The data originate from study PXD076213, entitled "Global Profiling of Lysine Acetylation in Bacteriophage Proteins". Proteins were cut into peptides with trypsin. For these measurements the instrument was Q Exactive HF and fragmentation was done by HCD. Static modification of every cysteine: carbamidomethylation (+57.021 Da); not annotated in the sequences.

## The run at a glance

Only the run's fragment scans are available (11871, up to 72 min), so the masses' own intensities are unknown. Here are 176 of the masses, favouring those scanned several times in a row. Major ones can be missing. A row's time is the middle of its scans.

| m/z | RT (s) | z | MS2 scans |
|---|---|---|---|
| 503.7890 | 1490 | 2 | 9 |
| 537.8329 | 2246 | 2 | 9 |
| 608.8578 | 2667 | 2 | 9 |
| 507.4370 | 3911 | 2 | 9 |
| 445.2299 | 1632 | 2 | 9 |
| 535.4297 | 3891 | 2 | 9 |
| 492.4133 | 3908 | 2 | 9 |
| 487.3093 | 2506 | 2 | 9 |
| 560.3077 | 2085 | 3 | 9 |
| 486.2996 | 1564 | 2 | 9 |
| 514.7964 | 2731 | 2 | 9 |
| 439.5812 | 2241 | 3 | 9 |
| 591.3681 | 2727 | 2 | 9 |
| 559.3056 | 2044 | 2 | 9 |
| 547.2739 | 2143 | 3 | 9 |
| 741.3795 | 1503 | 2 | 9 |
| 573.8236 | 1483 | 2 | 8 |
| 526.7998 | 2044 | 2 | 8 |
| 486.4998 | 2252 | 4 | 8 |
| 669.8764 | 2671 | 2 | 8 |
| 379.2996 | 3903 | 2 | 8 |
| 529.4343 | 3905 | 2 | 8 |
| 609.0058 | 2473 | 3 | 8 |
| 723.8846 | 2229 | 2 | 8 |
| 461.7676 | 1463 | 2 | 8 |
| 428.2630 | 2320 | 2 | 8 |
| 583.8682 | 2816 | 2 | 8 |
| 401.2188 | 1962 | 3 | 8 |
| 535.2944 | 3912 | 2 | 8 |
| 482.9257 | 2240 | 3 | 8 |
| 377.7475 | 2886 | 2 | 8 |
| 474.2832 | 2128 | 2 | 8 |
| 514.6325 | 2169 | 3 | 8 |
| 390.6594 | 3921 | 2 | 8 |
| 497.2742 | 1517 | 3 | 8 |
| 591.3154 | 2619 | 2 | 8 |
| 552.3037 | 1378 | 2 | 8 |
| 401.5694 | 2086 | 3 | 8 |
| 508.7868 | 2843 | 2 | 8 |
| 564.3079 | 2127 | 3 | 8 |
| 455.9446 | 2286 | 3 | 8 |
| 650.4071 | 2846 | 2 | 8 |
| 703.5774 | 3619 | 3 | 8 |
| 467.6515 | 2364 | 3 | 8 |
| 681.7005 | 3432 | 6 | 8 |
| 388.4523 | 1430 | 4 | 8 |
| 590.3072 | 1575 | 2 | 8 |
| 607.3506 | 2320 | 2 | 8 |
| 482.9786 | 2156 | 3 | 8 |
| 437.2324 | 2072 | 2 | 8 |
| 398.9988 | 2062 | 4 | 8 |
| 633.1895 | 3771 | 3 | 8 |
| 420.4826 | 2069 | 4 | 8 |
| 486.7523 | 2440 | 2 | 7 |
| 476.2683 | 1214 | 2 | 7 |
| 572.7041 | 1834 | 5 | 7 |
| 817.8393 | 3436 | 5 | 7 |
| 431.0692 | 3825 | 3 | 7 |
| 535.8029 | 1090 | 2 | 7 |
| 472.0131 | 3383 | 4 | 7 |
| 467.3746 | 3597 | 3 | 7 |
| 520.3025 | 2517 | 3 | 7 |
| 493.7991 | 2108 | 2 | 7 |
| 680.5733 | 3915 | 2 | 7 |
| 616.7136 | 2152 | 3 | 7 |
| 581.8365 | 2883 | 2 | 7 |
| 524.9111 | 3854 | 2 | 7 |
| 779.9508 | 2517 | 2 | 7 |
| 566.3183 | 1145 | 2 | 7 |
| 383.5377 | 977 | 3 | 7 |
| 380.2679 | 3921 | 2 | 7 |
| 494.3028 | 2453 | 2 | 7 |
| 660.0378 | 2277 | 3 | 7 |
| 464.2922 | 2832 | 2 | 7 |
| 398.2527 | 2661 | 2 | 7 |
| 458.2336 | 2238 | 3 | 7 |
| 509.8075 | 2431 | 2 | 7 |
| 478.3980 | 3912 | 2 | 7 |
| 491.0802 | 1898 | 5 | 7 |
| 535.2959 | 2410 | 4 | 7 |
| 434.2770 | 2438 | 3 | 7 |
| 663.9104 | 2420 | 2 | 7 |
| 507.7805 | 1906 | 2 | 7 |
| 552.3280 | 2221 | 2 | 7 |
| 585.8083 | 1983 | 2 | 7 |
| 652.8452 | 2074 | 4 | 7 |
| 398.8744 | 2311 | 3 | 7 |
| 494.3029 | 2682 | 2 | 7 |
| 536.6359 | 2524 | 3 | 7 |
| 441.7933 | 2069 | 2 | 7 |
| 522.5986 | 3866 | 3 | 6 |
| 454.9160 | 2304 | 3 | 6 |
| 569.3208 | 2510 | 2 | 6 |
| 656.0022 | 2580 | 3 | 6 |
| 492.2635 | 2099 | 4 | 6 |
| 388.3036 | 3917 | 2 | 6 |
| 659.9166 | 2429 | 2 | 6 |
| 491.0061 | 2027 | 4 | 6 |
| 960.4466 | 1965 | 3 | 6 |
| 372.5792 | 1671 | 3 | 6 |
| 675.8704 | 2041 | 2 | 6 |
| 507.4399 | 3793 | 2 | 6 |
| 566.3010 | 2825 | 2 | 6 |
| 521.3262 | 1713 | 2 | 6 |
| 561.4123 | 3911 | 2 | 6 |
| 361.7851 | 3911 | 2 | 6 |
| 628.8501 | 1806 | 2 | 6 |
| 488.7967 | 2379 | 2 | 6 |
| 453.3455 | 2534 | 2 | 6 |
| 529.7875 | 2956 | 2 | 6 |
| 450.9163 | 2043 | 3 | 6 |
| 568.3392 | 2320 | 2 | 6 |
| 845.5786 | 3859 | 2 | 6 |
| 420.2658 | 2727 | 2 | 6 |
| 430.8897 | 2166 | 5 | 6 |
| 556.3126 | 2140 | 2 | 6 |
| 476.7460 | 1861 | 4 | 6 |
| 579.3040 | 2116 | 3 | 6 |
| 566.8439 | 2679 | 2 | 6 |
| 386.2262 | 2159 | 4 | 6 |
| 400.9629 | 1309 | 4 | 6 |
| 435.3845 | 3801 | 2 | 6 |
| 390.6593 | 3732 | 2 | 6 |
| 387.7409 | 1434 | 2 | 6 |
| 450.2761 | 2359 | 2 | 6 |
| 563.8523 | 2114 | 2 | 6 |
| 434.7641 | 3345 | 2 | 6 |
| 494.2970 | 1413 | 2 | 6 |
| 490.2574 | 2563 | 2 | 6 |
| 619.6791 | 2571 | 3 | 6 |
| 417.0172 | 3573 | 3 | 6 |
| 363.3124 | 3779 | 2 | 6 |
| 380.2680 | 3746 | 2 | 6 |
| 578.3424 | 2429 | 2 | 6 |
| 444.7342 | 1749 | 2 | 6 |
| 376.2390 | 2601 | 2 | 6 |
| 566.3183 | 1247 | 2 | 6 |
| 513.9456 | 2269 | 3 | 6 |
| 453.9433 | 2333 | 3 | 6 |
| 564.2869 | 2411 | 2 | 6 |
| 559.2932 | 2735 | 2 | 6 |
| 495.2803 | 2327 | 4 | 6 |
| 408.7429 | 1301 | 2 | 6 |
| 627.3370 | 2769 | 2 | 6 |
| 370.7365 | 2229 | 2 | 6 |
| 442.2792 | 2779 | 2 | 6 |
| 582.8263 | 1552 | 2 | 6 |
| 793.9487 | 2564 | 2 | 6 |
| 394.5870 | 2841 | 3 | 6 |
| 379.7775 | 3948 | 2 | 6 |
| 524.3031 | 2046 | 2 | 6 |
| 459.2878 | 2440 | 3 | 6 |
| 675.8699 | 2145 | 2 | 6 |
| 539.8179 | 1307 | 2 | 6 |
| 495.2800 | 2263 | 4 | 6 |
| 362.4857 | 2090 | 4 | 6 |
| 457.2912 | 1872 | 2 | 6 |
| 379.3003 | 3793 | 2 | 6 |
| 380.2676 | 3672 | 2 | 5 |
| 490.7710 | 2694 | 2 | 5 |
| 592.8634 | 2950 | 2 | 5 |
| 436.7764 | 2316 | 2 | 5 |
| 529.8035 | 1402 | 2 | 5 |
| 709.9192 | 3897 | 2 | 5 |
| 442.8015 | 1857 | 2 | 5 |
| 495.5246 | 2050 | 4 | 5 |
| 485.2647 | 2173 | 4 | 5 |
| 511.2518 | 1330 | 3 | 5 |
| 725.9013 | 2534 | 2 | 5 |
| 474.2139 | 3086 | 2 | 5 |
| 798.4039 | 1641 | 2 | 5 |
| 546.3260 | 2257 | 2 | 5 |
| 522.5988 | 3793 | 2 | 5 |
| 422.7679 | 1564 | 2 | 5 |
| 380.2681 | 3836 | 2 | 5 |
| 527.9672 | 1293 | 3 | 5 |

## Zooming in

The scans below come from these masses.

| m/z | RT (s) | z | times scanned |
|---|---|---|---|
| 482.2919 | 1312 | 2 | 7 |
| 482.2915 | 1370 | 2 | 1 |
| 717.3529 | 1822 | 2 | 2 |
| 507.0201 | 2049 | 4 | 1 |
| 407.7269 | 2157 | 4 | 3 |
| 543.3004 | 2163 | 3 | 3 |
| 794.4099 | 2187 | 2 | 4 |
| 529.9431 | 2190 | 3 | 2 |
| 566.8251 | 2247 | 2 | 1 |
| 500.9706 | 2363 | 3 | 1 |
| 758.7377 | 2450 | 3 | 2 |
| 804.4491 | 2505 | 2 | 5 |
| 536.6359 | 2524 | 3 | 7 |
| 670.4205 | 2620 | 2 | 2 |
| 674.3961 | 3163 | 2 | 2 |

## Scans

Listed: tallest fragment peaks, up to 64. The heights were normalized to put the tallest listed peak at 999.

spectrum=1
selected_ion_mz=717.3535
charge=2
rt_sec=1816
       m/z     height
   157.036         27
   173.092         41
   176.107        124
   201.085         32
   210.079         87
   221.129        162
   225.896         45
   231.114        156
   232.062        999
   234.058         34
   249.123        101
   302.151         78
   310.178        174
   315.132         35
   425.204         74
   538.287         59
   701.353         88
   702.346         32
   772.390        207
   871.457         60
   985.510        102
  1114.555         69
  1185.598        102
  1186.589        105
Matched peaks: y_6 = 772.390, y_2 = 310.178, a_2 = 221.129, b_2-H2O = 231.114, y_10 = 1185.598, y_8 = 985.510, b_2 = 249.123, y_5 = 701.353, b_3-H2O = 302.151, y_3 = 425.204, y_9 = 1114.555, y_7 = 871.457, y_4 = 538.287, internal-TA = 173.092, internal-AEN = 315.132
Putative IDs:
  FTAENVAYIDYK	almost certain

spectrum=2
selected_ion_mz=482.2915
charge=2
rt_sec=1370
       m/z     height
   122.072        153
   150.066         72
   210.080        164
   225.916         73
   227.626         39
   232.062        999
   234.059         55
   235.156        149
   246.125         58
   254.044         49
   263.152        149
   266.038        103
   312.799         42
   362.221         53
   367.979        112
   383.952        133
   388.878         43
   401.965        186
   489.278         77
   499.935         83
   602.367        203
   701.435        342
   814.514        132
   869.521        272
Matched peaks: y_5 = 602.367
Putative IDs:
  TFLRLTGR	about even

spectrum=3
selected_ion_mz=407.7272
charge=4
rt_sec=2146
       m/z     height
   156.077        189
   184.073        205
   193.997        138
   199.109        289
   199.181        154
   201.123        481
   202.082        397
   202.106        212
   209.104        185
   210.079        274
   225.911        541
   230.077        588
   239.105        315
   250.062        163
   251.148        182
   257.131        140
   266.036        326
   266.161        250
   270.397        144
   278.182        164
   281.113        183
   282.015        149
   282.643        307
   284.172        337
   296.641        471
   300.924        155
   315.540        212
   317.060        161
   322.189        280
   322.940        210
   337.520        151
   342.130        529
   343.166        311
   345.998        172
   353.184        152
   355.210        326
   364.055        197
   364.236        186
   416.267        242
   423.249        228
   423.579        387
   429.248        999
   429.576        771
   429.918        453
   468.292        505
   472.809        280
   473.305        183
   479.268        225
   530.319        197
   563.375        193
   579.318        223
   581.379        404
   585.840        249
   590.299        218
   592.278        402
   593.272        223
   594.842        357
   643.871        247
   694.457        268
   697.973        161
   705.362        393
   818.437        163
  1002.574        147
Matched peaks: y_11+++ = 429.248, b_2 = 230.077, internal-PED = 342.130, y_4 = 468.292, y_5 = 581.379, internal-PEDIH = 592.278, a_2 = 202.082, internal-PEDIHL = 705.362, y_10++ = 594.842, y_2 = 284.172, y_3 = 355.210, b_3 = 343.166, y_8++ = 472.809, y_11++++ = 322.189, y_6 = 694.457, y_2-H2O = 266.161, y_10-H2O++ = 585.840, y_7++ = 416.267, y_8+++ = 315.540, y_9++ = 530.319, internal-IHL = 364.236
Putative IDs:
  NDLPEDIHLIIAHK	almost certain

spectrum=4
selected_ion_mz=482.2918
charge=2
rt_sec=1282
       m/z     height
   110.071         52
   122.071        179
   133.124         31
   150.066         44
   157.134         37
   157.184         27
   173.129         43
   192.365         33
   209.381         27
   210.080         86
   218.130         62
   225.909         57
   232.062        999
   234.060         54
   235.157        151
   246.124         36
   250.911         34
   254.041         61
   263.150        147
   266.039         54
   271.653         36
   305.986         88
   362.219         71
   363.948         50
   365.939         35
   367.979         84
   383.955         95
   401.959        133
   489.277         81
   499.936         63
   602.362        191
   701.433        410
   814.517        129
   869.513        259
Matched peaks: y_5 = 602.362
Putative IDs:
  TFLRLTGR	about even

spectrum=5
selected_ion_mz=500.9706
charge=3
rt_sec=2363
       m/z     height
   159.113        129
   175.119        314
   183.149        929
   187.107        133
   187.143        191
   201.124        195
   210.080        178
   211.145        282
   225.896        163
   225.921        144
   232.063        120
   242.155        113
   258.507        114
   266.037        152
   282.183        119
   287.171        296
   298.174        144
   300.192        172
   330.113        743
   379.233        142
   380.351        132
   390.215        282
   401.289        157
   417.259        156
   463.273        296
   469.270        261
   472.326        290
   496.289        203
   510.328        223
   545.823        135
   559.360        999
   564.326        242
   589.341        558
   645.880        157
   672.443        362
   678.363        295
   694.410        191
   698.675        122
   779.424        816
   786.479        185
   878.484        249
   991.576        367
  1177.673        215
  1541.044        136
Matched peaks: a_2 = 183.149, y_6 = 779.424, y_10++ = 589.341, y_8 = 991.576, y_12+++ = 463.273, y_5 = 678.363, b_2 = 211.145, y_6++ = 390.215, y_7 = 878.484, y_4 = 564.326, b_5 = 510.328, y_10 = 1177.673, y_8++ = 496.289, internal-IS = 201.124, y_12++ = 694.410, internal-ISV = 300.192, y_11++ = 645.880, y_3 = 417.259, y_9++ = 545.823, internal-SV = 187.107, internal-SV-CO = 159.113, internal-ISV-H2O = 282.183
Putative IDs:
  LPISVLVTNFNRK	almost certain

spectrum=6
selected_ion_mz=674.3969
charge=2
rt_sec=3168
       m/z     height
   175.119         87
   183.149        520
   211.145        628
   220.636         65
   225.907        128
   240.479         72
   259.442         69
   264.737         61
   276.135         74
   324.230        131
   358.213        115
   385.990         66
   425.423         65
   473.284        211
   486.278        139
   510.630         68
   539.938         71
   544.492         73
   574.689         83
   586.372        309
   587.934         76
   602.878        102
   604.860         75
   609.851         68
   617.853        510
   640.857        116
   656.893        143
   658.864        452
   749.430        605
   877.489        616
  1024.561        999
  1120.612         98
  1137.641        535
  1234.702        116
Matched peaks: y_8 = 1024.561, b_2 = 211.145, y_7 = 877.489, y_6 = 749.430, y_9 = 1137.641, a_2 = 183.149, y_10++ = 617.853, y_5 = 586.372, y_4 = 473.284, b_3 = 324.230, y_10 = 1234.702, internal-PLF = 358.213, y_9-NH3 = 1120.612, y_1 = 175.119, internal-FQ = 276.135
Putative IDs:
  LPLFQYIANLR	almost certain

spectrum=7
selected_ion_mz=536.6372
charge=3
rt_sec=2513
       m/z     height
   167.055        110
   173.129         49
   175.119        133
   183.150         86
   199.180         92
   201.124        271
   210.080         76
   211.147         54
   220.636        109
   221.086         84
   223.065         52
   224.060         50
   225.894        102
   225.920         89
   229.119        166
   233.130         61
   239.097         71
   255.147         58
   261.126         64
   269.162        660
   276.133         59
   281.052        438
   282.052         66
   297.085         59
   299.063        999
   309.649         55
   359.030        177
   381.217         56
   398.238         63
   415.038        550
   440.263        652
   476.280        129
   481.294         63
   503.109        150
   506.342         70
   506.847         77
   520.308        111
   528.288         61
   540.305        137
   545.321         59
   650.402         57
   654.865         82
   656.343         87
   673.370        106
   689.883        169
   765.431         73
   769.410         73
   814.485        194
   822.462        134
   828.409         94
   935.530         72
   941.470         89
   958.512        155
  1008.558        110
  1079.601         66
Matched peaks: y_5++ = 269.162, y_4 = 440.263, b_9 = 958.512, y_8 = 822.462, y_1 = 175.119, y_4++ = 220.636, b_6 = 673.370, a_2 = 199.180, b_9-NH3 = 941.470, b_6-NH3 = 656.343, y_7 = 765.431, y_9 = 935.530, b_4 = 398.238, b_5-NH3 = 528.288, y_2-NH3 = 255.147, y_6 = 650.402, b_4-NH3 = 381.217
Putative IDs:
  LLGNFQLGDIPPAPR	almost certain

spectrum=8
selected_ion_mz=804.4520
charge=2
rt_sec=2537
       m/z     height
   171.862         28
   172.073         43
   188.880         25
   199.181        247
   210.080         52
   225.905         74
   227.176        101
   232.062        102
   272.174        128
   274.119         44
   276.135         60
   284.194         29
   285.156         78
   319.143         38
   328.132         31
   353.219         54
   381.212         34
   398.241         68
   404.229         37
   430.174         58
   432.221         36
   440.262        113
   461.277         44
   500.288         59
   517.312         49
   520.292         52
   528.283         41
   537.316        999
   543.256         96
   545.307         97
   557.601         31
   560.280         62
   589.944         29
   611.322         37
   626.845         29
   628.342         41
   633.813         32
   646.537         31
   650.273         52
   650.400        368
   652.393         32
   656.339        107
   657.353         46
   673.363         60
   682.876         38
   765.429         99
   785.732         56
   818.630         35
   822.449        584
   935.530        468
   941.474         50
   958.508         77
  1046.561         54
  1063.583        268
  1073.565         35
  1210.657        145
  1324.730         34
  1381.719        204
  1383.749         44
The same neutral mass as scan 7, at another charge and at about the same time. The peaks in common include that scan's b_4, b_6, b_9, y_4, y_6, y_7, y_8 and y_9.
Matched peaks: y_5 = 537.316, y_8 = 822.449, y_9 = 935.530, y_6 = 650.400, y_10 = 1063.583, a_2 = 199.181, y_13 = 1381.719, y_11 = 1210.657, y_2 = 272.174, y_4 = 440.262, b_6-NH3 = 656.339, b_2 = 227.176, y_7 = 765.429, b_5 = 545.307, internal-LGN = 285.156, b_9 = 958.508, b_4 = 398.241, internal-FQ = 276.135, b_6 = 673.363, y_10-NH3 = 1046.561, y_5-NH3 = 520.292, b_9-NH3 = 941.474, a_5 = 517.312, internal-GN = 172.073, b_5-NH3 = 528.283, internal-GNF = 319.143, internal-LGNF = 432.221, b_4-NH3 = 381.212, b_3 = 284.194
Putative IDs:
  LLGNFQLGDIPPAPR	almost certain

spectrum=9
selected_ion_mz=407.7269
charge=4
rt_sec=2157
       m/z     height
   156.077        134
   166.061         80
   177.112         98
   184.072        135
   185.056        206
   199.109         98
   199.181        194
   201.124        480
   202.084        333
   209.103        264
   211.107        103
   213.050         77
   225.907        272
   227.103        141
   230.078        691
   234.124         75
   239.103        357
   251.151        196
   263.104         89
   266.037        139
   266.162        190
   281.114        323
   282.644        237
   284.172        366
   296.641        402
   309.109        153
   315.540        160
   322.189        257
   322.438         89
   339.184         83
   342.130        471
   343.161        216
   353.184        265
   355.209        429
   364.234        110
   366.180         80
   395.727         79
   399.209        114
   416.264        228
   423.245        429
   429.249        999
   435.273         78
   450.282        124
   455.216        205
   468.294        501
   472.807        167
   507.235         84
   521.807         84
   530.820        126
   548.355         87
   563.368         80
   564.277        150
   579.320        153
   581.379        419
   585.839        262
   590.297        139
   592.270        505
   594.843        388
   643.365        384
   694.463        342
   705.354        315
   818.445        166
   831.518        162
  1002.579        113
The same precursor as scan 3 and at about the same time. Shared peaks include that scan's y_5, y_6, y_7++, y_8++, y_8+++, y_10++, y_11+++ and y_11++++.
Matched peaks: y_11+++ = 429.249, b_2 = 230.078, internal-PEDIH = 592.270, y_4 = 468.294, internal-PED = 342.130, y_3 = 355.209, y_5 = 581.379, y_10++ = 594.843, y_11++ = 643.365, y_2 = 284.172, y_6 = 694.463, a_2 = 202.084, internal-PEDIHL = 705.354, internal-AH = 209.103, y_10-H2O++ = 585.839, y_11++++ = 322.189, y_7++ = 416.264, b_3 = 343.161, internal-DLPE = 455.216, internal-IH = 251.151, y_2-H2O = 266.162, y_8++ = 472.807, y_7 = 831.518, y_8+++ = 315.540, internal-PE = 227.103, y_4-H2O = 450.282, internal-IHL = 364.234, internal-PE-CO = 199.109, y_11++++ 13C = 322.438, y_9-NH3++ = 521.807, internal-DIH = 366.180, internal-IIAH = 435.273, b_2-NH3 = 213.050
Putative IDs:
  NDLPEDIHLIIAHK	almost certain

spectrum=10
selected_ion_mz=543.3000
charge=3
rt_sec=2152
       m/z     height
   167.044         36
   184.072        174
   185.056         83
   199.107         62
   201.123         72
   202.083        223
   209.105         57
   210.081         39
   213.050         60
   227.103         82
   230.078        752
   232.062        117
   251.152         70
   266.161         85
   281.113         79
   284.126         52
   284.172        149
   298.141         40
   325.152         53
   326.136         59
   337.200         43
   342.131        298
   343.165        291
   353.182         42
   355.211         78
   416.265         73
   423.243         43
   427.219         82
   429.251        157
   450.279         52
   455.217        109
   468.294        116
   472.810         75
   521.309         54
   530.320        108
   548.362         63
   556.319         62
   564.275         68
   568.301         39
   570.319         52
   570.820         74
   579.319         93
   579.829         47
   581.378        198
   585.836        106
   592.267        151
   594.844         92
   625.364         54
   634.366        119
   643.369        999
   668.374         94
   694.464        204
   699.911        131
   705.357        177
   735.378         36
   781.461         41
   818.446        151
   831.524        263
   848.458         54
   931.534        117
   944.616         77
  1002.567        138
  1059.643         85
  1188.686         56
Same neutral mass as scan 9, in a different charge state and at about the same time. The peaks in common include scan 9's y_5, y_6, y_7, y_7++, y_8++, y_10++, y_11++ and y_11+++.
Matched peaks: y_11++ = 643.369, b_2 = 230.078, internal-PED = 342.131, b_3 = 343.165, y_7 = 831.524, a_2 = 202.083, y_6 = 694.464, y_5 = 581.378, internal-PEDIHL = 705.357, y_11+++ = 429.251, y_2 = 284.172, y_12++ = 699.911, y_11-H2O++ = 634.366, y_4 = 468.294, internal-DLPE = 455.217, y_9++ = 530.320, y_10-H2O++ = 585.836, y_10++ = 594.844, y_9 = 1059.643, y_2-H2O = 266.161, internal-PE = 227.103, y_3 = 355.211, y_8 = 944.616, y_8++ = 472.810, y_7++ = 416.265, internal-IH = 251.152, internal-PE-CO = 199.107, b_2-NH3 = 213.050, b_3-NH3 = 326.136, internal-AH = 209.105, y_10 = 1188.686, b_3-H2O = 325.152, y_3-H2O = 337.200
Putative IDs:
  NDLPEDIHLIIAHK	almost certain

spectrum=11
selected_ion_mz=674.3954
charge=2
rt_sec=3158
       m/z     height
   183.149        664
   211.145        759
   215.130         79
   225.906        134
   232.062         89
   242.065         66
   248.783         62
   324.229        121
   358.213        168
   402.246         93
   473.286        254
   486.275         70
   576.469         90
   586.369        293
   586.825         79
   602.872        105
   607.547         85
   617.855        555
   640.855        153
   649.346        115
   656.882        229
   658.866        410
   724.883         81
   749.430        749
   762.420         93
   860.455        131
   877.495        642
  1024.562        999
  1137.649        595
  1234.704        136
Same precursor as scan 6 and at about the same time. The peaks in common include that scan's y_4, y_5, y_6, y_7, y_8, y_9, y_10 and y_10++.
Matched peaks: y_8 = 1024.562, b_2 = 211.145, y_6 = 749.430, a_2 = 183.149, y_7 = 877.495, y_9 = 1137.649, y_10++ = 617.855, y_5 = 586.369, y_4 = 473.286, internal-PLF = 358.213, y_10 = 1234.704, y_7-NH3 = 860.455, b_3 = 324.229, y_3 = 402.246, b_6 = 762.420, internal-PLFQ = 486.275
Putative IDs:
  LPLFQYIANLR	almost certain

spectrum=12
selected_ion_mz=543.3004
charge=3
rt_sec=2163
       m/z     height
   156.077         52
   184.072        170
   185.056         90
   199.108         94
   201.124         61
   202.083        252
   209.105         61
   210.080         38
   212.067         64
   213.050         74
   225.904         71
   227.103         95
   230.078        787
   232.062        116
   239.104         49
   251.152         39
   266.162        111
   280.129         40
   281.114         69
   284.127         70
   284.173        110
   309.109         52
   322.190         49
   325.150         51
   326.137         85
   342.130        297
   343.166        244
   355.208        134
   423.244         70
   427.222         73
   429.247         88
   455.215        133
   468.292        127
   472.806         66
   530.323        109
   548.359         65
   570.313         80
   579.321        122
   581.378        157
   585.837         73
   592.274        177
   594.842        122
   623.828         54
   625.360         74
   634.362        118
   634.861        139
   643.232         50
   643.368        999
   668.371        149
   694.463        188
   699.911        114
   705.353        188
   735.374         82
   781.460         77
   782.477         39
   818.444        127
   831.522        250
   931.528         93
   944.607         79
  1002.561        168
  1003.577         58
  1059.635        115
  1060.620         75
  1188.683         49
Same neutral mass as scan 3, at another charge and at about the same time. Recurring here: that scan's y_3, y_4, y_5, y_6, y_8++, y_9++, y_10++ and y_11+++.
Matched peaks: y_11++ = 643.368, b_2 = 230.078, internal-PED = 342.130, a_2 = 202.083, y_7 = 831.522, b_3 = 343.166, y_6 = 694.463, internal-PEDIH = 592.274, y_5 = 581.378, y_11-NH3++ = 634.861, y_3 = 355.208, internal-DLPE = 455.215, y_4 = 468.292, y_10++ = 594.842, y_11-H2O++ = 634.362, y_9 = 1059.635, y_12++ = 699.911, y_2-H2O = 266.162, y_2 = 284.173, y_9++ = 530.323, internal-PE = 227.103, internal-PE-CO = 199.108, y_11+++ = 429.247, b_3-NH3 = 326.137, y_8 = 944.607, b_2-NH3 = 213.050, y_10-H2O++ = 585.837, y_8++ = 472.806, b_2-H2O = 212.067, internal-AH = 209.105, b_3-H2O = 325.150, y_10 = 1188.683, internal-IAH = 322.190, internal-IH = 251.152
Putative IDs:
  NDLPEDIHLIIAHK	almost certain

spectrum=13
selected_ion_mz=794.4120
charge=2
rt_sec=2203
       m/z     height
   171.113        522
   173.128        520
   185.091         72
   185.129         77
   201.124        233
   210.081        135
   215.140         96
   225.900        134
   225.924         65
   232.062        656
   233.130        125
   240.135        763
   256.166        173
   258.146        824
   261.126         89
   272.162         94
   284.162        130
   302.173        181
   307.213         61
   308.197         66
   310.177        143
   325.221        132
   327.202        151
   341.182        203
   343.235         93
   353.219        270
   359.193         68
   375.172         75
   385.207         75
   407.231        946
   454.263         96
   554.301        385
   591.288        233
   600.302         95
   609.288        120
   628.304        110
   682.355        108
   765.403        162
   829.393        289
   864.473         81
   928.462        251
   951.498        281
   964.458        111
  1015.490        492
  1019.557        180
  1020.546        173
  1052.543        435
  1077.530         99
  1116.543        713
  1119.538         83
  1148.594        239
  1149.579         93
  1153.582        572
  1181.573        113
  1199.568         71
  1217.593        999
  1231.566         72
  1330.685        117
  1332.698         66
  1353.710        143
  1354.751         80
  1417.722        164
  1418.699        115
Matched peaks: y_10 = 1217.593, y_3 = 407.231, b_3 = 258.146, b_3-H2O = 240.135, y_9 = 1116.543, b_2 = 171.113, internal-IS-CO = 173.128, y_8 = 1015.490, y_9-CH4SO = 1052.543, y_4 = 554.301, y_6 = 829.393, y_8-CH4SO = 951.498, b_4-H2O = 353.219, y_7 = 928.462, internal-IS = 201.124, internal-SIT = 302.173, y_12 = 1417.722, y_2 = 310.177, y_12-CH4SO = 1353.710, internal-SIT-H2O = 284.162, internal-PY-CO = 233.130, y_10++ = 609.288, y_11 = 1330.685, b_11 = 1181.573, y_5 = 682.355, b_5-H2O = 454.263, internal-IT = 215.140, y_10-H2O++ = 600.302, internal-PY = 261.126, internal-VM(+15.99)Q = 375.172, y_10-H2O = 1199.568
Putative IDs:
  GISITTSVM(+15.99)QFPYK	almost certain

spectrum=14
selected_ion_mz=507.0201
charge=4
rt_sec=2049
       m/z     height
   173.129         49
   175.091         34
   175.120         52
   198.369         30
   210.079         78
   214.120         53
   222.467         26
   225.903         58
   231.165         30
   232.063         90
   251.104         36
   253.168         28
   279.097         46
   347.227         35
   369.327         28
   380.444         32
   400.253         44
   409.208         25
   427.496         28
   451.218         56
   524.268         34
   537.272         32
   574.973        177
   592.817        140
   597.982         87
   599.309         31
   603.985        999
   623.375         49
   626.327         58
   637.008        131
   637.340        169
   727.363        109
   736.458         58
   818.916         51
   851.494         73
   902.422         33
Matched peaks: none made
Putative IDs: no confident match

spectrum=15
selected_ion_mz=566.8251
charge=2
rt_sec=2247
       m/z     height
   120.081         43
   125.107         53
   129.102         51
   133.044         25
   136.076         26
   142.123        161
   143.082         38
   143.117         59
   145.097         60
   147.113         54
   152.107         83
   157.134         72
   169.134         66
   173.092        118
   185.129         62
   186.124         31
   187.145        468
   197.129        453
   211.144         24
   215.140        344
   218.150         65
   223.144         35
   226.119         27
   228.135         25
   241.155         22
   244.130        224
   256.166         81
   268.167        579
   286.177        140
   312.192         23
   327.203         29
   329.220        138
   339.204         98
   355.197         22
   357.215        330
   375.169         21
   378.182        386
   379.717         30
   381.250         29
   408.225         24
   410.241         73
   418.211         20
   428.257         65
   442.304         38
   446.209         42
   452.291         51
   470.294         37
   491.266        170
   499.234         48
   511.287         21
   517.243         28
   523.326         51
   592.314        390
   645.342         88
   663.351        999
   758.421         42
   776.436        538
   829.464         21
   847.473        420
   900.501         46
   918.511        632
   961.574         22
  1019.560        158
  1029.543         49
Matched peaks: y_6 = 663.351, y_9 = 918.511, b_3-H2O = 268.167, y_7 = 776.436, a_2 = 187.145, b_2-H2O = 197.129, y_8 = 847.473, y_5 = 592.314, y_3 = 378.182, b_2 = 215.140, b_4 = 357.215, internal-TAA = 244.130, y_4 = 491.266, y_10 = 1019.560, b_3 = 286.177, a_4 = 329.220, internal-TA = 173.092, b_4-H2O = 339.204, y_6-H2O = 645.342, internal-AAI = 256.166, internal-AI-CO = 157.134, y_2 = 218.150, internal-AI = 185.129, internal-TA-CO = 145.097, y_1 = 147.113, y_1-H2O = 129.102, b_5-H2O = 452.291, b_6-H2O = 523.326, y_9-H2O = 900.501, internal-ATIC = 446.209, y_7-H2O = 758.421, internal-AA = 143.082, a_5 = 442.304, b_5 = 470.294, y_7-H2O++ = 379.717, internal-AAIA = 327.203, internal-TAA-H2O = 226.119, immonium C(cam) = 133.044, y_8-H2O = 829.464, internal-TIC = 375.169
Putative IDs:
  LTAAIATICAK	almost certain

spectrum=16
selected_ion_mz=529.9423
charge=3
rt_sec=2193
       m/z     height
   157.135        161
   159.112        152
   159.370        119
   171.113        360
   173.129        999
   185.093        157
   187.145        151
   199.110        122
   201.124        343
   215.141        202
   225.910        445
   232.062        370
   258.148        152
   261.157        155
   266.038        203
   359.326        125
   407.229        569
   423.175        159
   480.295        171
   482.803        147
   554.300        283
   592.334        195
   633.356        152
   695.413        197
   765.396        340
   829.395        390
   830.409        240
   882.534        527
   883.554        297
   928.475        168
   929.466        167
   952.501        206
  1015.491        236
The same neutral mass as scan 13, in a different charge state and at about the same time. Recurring here: that scan's b_2, b_3, y_3, y_4, y_6, y_7 and y_8.
Matched peaks: y_3 = 407.229, y_6 = 829.395, b_2 = 171.113, y_6-CH4SO = 765.396, y_4 = 554.300, y_8 = 1015.491, y_7 = 928.475, internal-M(+15.99)QF = 423.175, b_3 = 258.148
Putative IDs:
  GISITTSVM(+15.99)QFPYK	almost certain

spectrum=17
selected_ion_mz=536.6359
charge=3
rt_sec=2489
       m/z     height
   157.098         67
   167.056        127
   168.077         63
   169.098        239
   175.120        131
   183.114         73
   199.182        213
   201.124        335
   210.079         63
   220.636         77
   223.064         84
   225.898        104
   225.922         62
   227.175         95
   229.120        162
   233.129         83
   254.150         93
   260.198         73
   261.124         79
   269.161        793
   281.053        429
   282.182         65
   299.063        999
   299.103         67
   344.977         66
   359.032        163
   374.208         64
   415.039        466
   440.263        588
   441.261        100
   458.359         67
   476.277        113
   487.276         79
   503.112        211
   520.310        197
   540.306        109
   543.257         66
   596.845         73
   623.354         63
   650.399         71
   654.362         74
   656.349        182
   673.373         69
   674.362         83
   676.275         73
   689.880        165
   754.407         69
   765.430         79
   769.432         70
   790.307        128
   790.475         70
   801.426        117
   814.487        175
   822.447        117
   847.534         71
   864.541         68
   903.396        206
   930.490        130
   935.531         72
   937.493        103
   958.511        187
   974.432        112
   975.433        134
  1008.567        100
The same neutral mass as scan 8, in a different charge state. The peaks in common include that scan's b_2, b_6, b_9, y_4, y_6, y_7, y_8 and y_9.
Matched peaks: y_5++ = 269.161, y_4 = 440.263, a_2 = 199.182, b_9 = 958.511, b_6-NH3 = 656.349, y_1 = 175.120, y_8 = 822.447, b_2 = 227.175, y_7 = 765.430, y_4++ = 220.636, y_9 = 935.531, y_6 = 650.399, b_7-NH3 = 769.432, b_6 = 673.373, y_7-H2O++ = 374.208
Putative IDs:
  LLGNFQLGDIPPAPR	almost certain

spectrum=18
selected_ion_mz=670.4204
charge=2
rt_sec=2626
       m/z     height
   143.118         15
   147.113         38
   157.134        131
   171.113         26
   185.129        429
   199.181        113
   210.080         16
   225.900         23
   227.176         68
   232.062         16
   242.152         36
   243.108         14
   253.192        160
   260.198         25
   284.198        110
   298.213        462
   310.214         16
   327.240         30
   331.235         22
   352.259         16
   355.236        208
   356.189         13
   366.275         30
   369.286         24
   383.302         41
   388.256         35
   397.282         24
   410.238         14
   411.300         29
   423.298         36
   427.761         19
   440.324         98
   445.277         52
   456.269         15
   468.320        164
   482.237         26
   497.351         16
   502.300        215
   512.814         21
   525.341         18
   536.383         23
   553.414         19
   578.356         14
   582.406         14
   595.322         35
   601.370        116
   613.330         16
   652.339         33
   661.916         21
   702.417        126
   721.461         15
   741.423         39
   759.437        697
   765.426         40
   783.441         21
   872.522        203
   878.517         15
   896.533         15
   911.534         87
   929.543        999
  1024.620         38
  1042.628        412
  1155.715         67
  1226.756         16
Matched peaks: y_11 = 929.543, y_9 = 759.437, b_3 = 298.213, b_2 = 185.129, y_12 = 1042.628, y_6 = 502.300, internal-AILG = 355.236, y_10 = 872.522, b_5 = 468.320, a_2 = 157.134, y_8 = 702.417, y_7 = 601.370, internal-IL-CO = 199.181, internal-ILG = 284.198, a_5 = 440.324, y_11-H2O = 911.534, internal-IL = 227.176, y_13 = 1155.715, y_5 = 445.277, a_4 = 383.302, y_9-H2O = 741.423, y_1 = 147.113, y_12-H2O = 1024.620, internal-GAL = 242.152, y_4 = 388.256, b_4 = 411.300, internal-LG = 171.113, y_2 = 260.198, internal-ILGL = 397.282, y_3 = 331.235, y_12-H2O++ = 512.814, y_10-H2O++ = 427.761, y_14 = 1226.756, y_11-H2O++ = 456.269, b_8-H2O = 721.461, internal-LG-CO = 143.118, internal-GGGA = 243.108, y_13++ = 578.356
Putative IDs:
  LAILGLGTVGGGALK	almost certain

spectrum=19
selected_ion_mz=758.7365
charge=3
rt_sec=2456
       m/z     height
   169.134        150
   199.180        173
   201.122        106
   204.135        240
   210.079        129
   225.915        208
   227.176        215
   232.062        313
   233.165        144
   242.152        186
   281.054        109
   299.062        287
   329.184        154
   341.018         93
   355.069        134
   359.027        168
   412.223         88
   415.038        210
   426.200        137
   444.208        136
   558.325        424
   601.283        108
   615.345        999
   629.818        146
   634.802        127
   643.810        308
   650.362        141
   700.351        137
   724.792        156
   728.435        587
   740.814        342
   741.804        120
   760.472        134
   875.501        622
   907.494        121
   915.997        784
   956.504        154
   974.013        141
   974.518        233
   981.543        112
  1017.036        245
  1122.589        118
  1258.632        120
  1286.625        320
Matched peaks: y_7 = 615.345, y_18++ = 915.997, y_9 = 875.501, y_8 = 728.435, y_6 = 558.325, b_13 = 1286.625, b_13++ = 643.810, y_20++ = 1017.036, y_2 = 204.135, b_3 = 242.152, b_4 = 329.184, b_14++ = 700.351, b_5-H2O = 426.200, b_5 = 444.208, b_13-H2O++ = 634.802, y_18-NH3++ = 907.494, internal-LS = 201.122, internal-PTGVG = 412.223
Putative IDs:
  AGLSDPNRPSGSFLFLGPTGVGK	highly likely

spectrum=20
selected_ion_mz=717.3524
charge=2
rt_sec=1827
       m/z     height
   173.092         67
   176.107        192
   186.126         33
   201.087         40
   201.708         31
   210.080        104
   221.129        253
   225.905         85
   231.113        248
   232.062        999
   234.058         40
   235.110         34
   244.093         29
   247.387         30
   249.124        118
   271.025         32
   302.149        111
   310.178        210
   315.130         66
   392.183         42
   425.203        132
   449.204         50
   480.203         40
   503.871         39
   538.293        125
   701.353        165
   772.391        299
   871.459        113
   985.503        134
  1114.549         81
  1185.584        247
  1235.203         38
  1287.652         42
Same precursor as scan 1 and at about the same time. The peaks in common include that scan's y_3, y_4, y_5, y_6, y_7, y_8, y_9 and y_10.
Matched peaks: y_6 = 772.391, a_2 = 221.129, b_2-H2O = 231.113, y_10 = 1185.584, y_2 = 310.178, y_5 = 701.353, y_8 = 985.503, y_3 = 425.203, y_4 = 538.293, b_2 = 249.124, y_7 = 871.459, b_3-H2O = 302.149, y_9 = 1114.549, internal-TA = 173.092, internal-AEN = 315.130, b_4 = 449.204, internal-YID = 392.183, internal-AE = 201.087, internal-AY = 235.110, internal-EN = 244.093
Putative IDs:
  FTAENVAYIDYK	almost certain

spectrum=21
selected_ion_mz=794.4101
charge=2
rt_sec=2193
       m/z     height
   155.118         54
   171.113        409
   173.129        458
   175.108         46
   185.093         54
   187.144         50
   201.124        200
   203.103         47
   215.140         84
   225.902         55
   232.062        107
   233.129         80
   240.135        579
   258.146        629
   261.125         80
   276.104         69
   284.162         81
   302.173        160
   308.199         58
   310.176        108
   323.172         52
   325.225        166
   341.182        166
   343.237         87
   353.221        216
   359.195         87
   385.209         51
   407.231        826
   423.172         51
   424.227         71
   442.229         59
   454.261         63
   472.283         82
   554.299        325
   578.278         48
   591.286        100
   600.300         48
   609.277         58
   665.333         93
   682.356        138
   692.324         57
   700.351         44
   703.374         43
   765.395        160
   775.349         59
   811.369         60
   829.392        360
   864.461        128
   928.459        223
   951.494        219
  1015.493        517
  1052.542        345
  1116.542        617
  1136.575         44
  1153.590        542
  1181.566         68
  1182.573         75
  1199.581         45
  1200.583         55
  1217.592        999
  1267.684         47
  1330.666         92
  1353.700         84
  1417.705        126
The same neutral mass as scan 16, at another charge and at about the same time. The peaks in common include that scan's b_2, b_3, y_3, y_4, y_6, y_7 and y_8.
Matched peaks: y_10 = 1217.592, y_3 = 407.231, b_3 = 258.146, y_9 = 1116.542, b_3-H2O = 240.135, y_10-CH4SO = 1153.590, y_8 = 1015.493, internal-IS-CO = 173.129, b_2 = 171.113, y_6 = 829.392, y_9-CH4SO = 1052.542, y_4 = 554.299, y_7 = 928.459, y_8-CH4SO = 951.494, b_4-H2O = 353.221, internal-IS = 201.124, y_6-CH4SO = 765.395, internal-SIT = 302.173, y_5 = 682.356, y_7-CH4SO = 864.461, y_12 = 1417.705, y_2 = 310.176, y_5-NH3 = 665.333, y_11 = 1330.666, internal-IT = 215.140, y_12-CH4SO = 1353.700, internal-SIT-H2O = 284.162, internal-PY = 261.125, internal-PY-CO = 233.129, internal-M(+15.99)Q = 276.104, y_10-H2O 13C = 1200.583, internal-TT-H2O = 185.093, internal-M(+15.99)QF = 423.172, internal-IT-CO = 187.144, internal-TT = 203.103, internal-TT-CO = 175.108, y_10-H2O = 1199.581, y_12-H2O++ = 700.351
Putative IDs:
  GISITTSVM(+15.99)QFPYK	almost certain

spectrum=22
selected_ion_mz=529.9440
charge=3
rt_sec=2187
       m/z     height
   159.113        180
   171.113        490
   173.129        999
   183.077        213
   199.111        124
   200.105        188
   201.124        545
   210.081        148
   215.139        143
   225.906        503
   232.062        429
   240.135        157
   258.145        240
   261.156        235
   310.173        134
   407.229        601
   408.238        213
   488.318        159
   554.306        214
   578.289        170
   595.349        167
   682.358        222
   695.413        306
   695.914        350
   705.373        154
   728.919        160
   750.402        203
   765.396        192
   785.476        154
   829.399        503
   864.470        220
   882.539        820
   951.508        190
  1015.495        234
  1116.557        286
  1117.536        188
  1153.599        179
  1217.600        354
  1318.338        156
Same neutral mass as scan 13, in a different charge state and at about the same time. Recurring here: that scan's y_2, y_3, y_4, y_5, y_6, y_8, y_9 and y_10.
Matched peaks: y_3 = 407.229, y_6 = 829.399, b_2 = 171.113, y_10 = 1217.600, y_9 = 1116.557, b_3 = 258.145, y_8 = 1015.495, y_5 = 682.358, y_7-CH4SO = 864.470, y_4 = 554.306, y_6-CH4SO = 765.396, y_10-CH4SO = 1153.599, b_3-H2O = 240.135, y_2 = 310.173
Putative IDs:
  GISITTSVM(+15.99)QFPYK	almost certain

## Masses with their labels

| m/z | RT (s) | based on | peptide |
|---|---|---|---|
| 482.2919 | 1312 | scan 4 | TFLRLTGR (only a guess) |
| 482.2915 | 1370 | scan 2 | TFLRLTGR (uncertain) |
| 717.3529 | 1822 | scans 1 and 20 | FTAENVAYIDYK |
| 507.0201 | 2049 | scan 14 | unknown |
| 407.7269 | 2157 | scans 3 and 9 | NDLPEDIHLIIAHK |
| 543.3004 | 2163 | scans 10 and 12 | NDLPEDIHLIIAHK |
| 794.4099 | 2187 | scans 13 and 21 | GISITTSVM(+15.99)QFPYK |
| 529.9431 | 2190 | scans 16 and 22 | GISITTSVM(+15.99)QFPYK |
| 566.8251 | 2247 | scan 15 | LTAAIATICAK |
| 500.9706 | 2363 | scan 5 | LPISVLVTNFNRK |
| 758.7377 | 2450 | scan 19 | AGLSDPNRPSGSFLFLGPTGVGK |
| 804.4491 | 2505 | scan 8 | LLGNFQLGDIPPAPR |
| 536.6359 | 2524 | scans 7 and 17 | LLGNFQLGDIPPAPR |
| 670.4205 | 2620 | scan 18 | LAILGLGTVGGGALK |
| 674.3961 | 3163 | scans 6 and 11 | LPLFQYIANLR |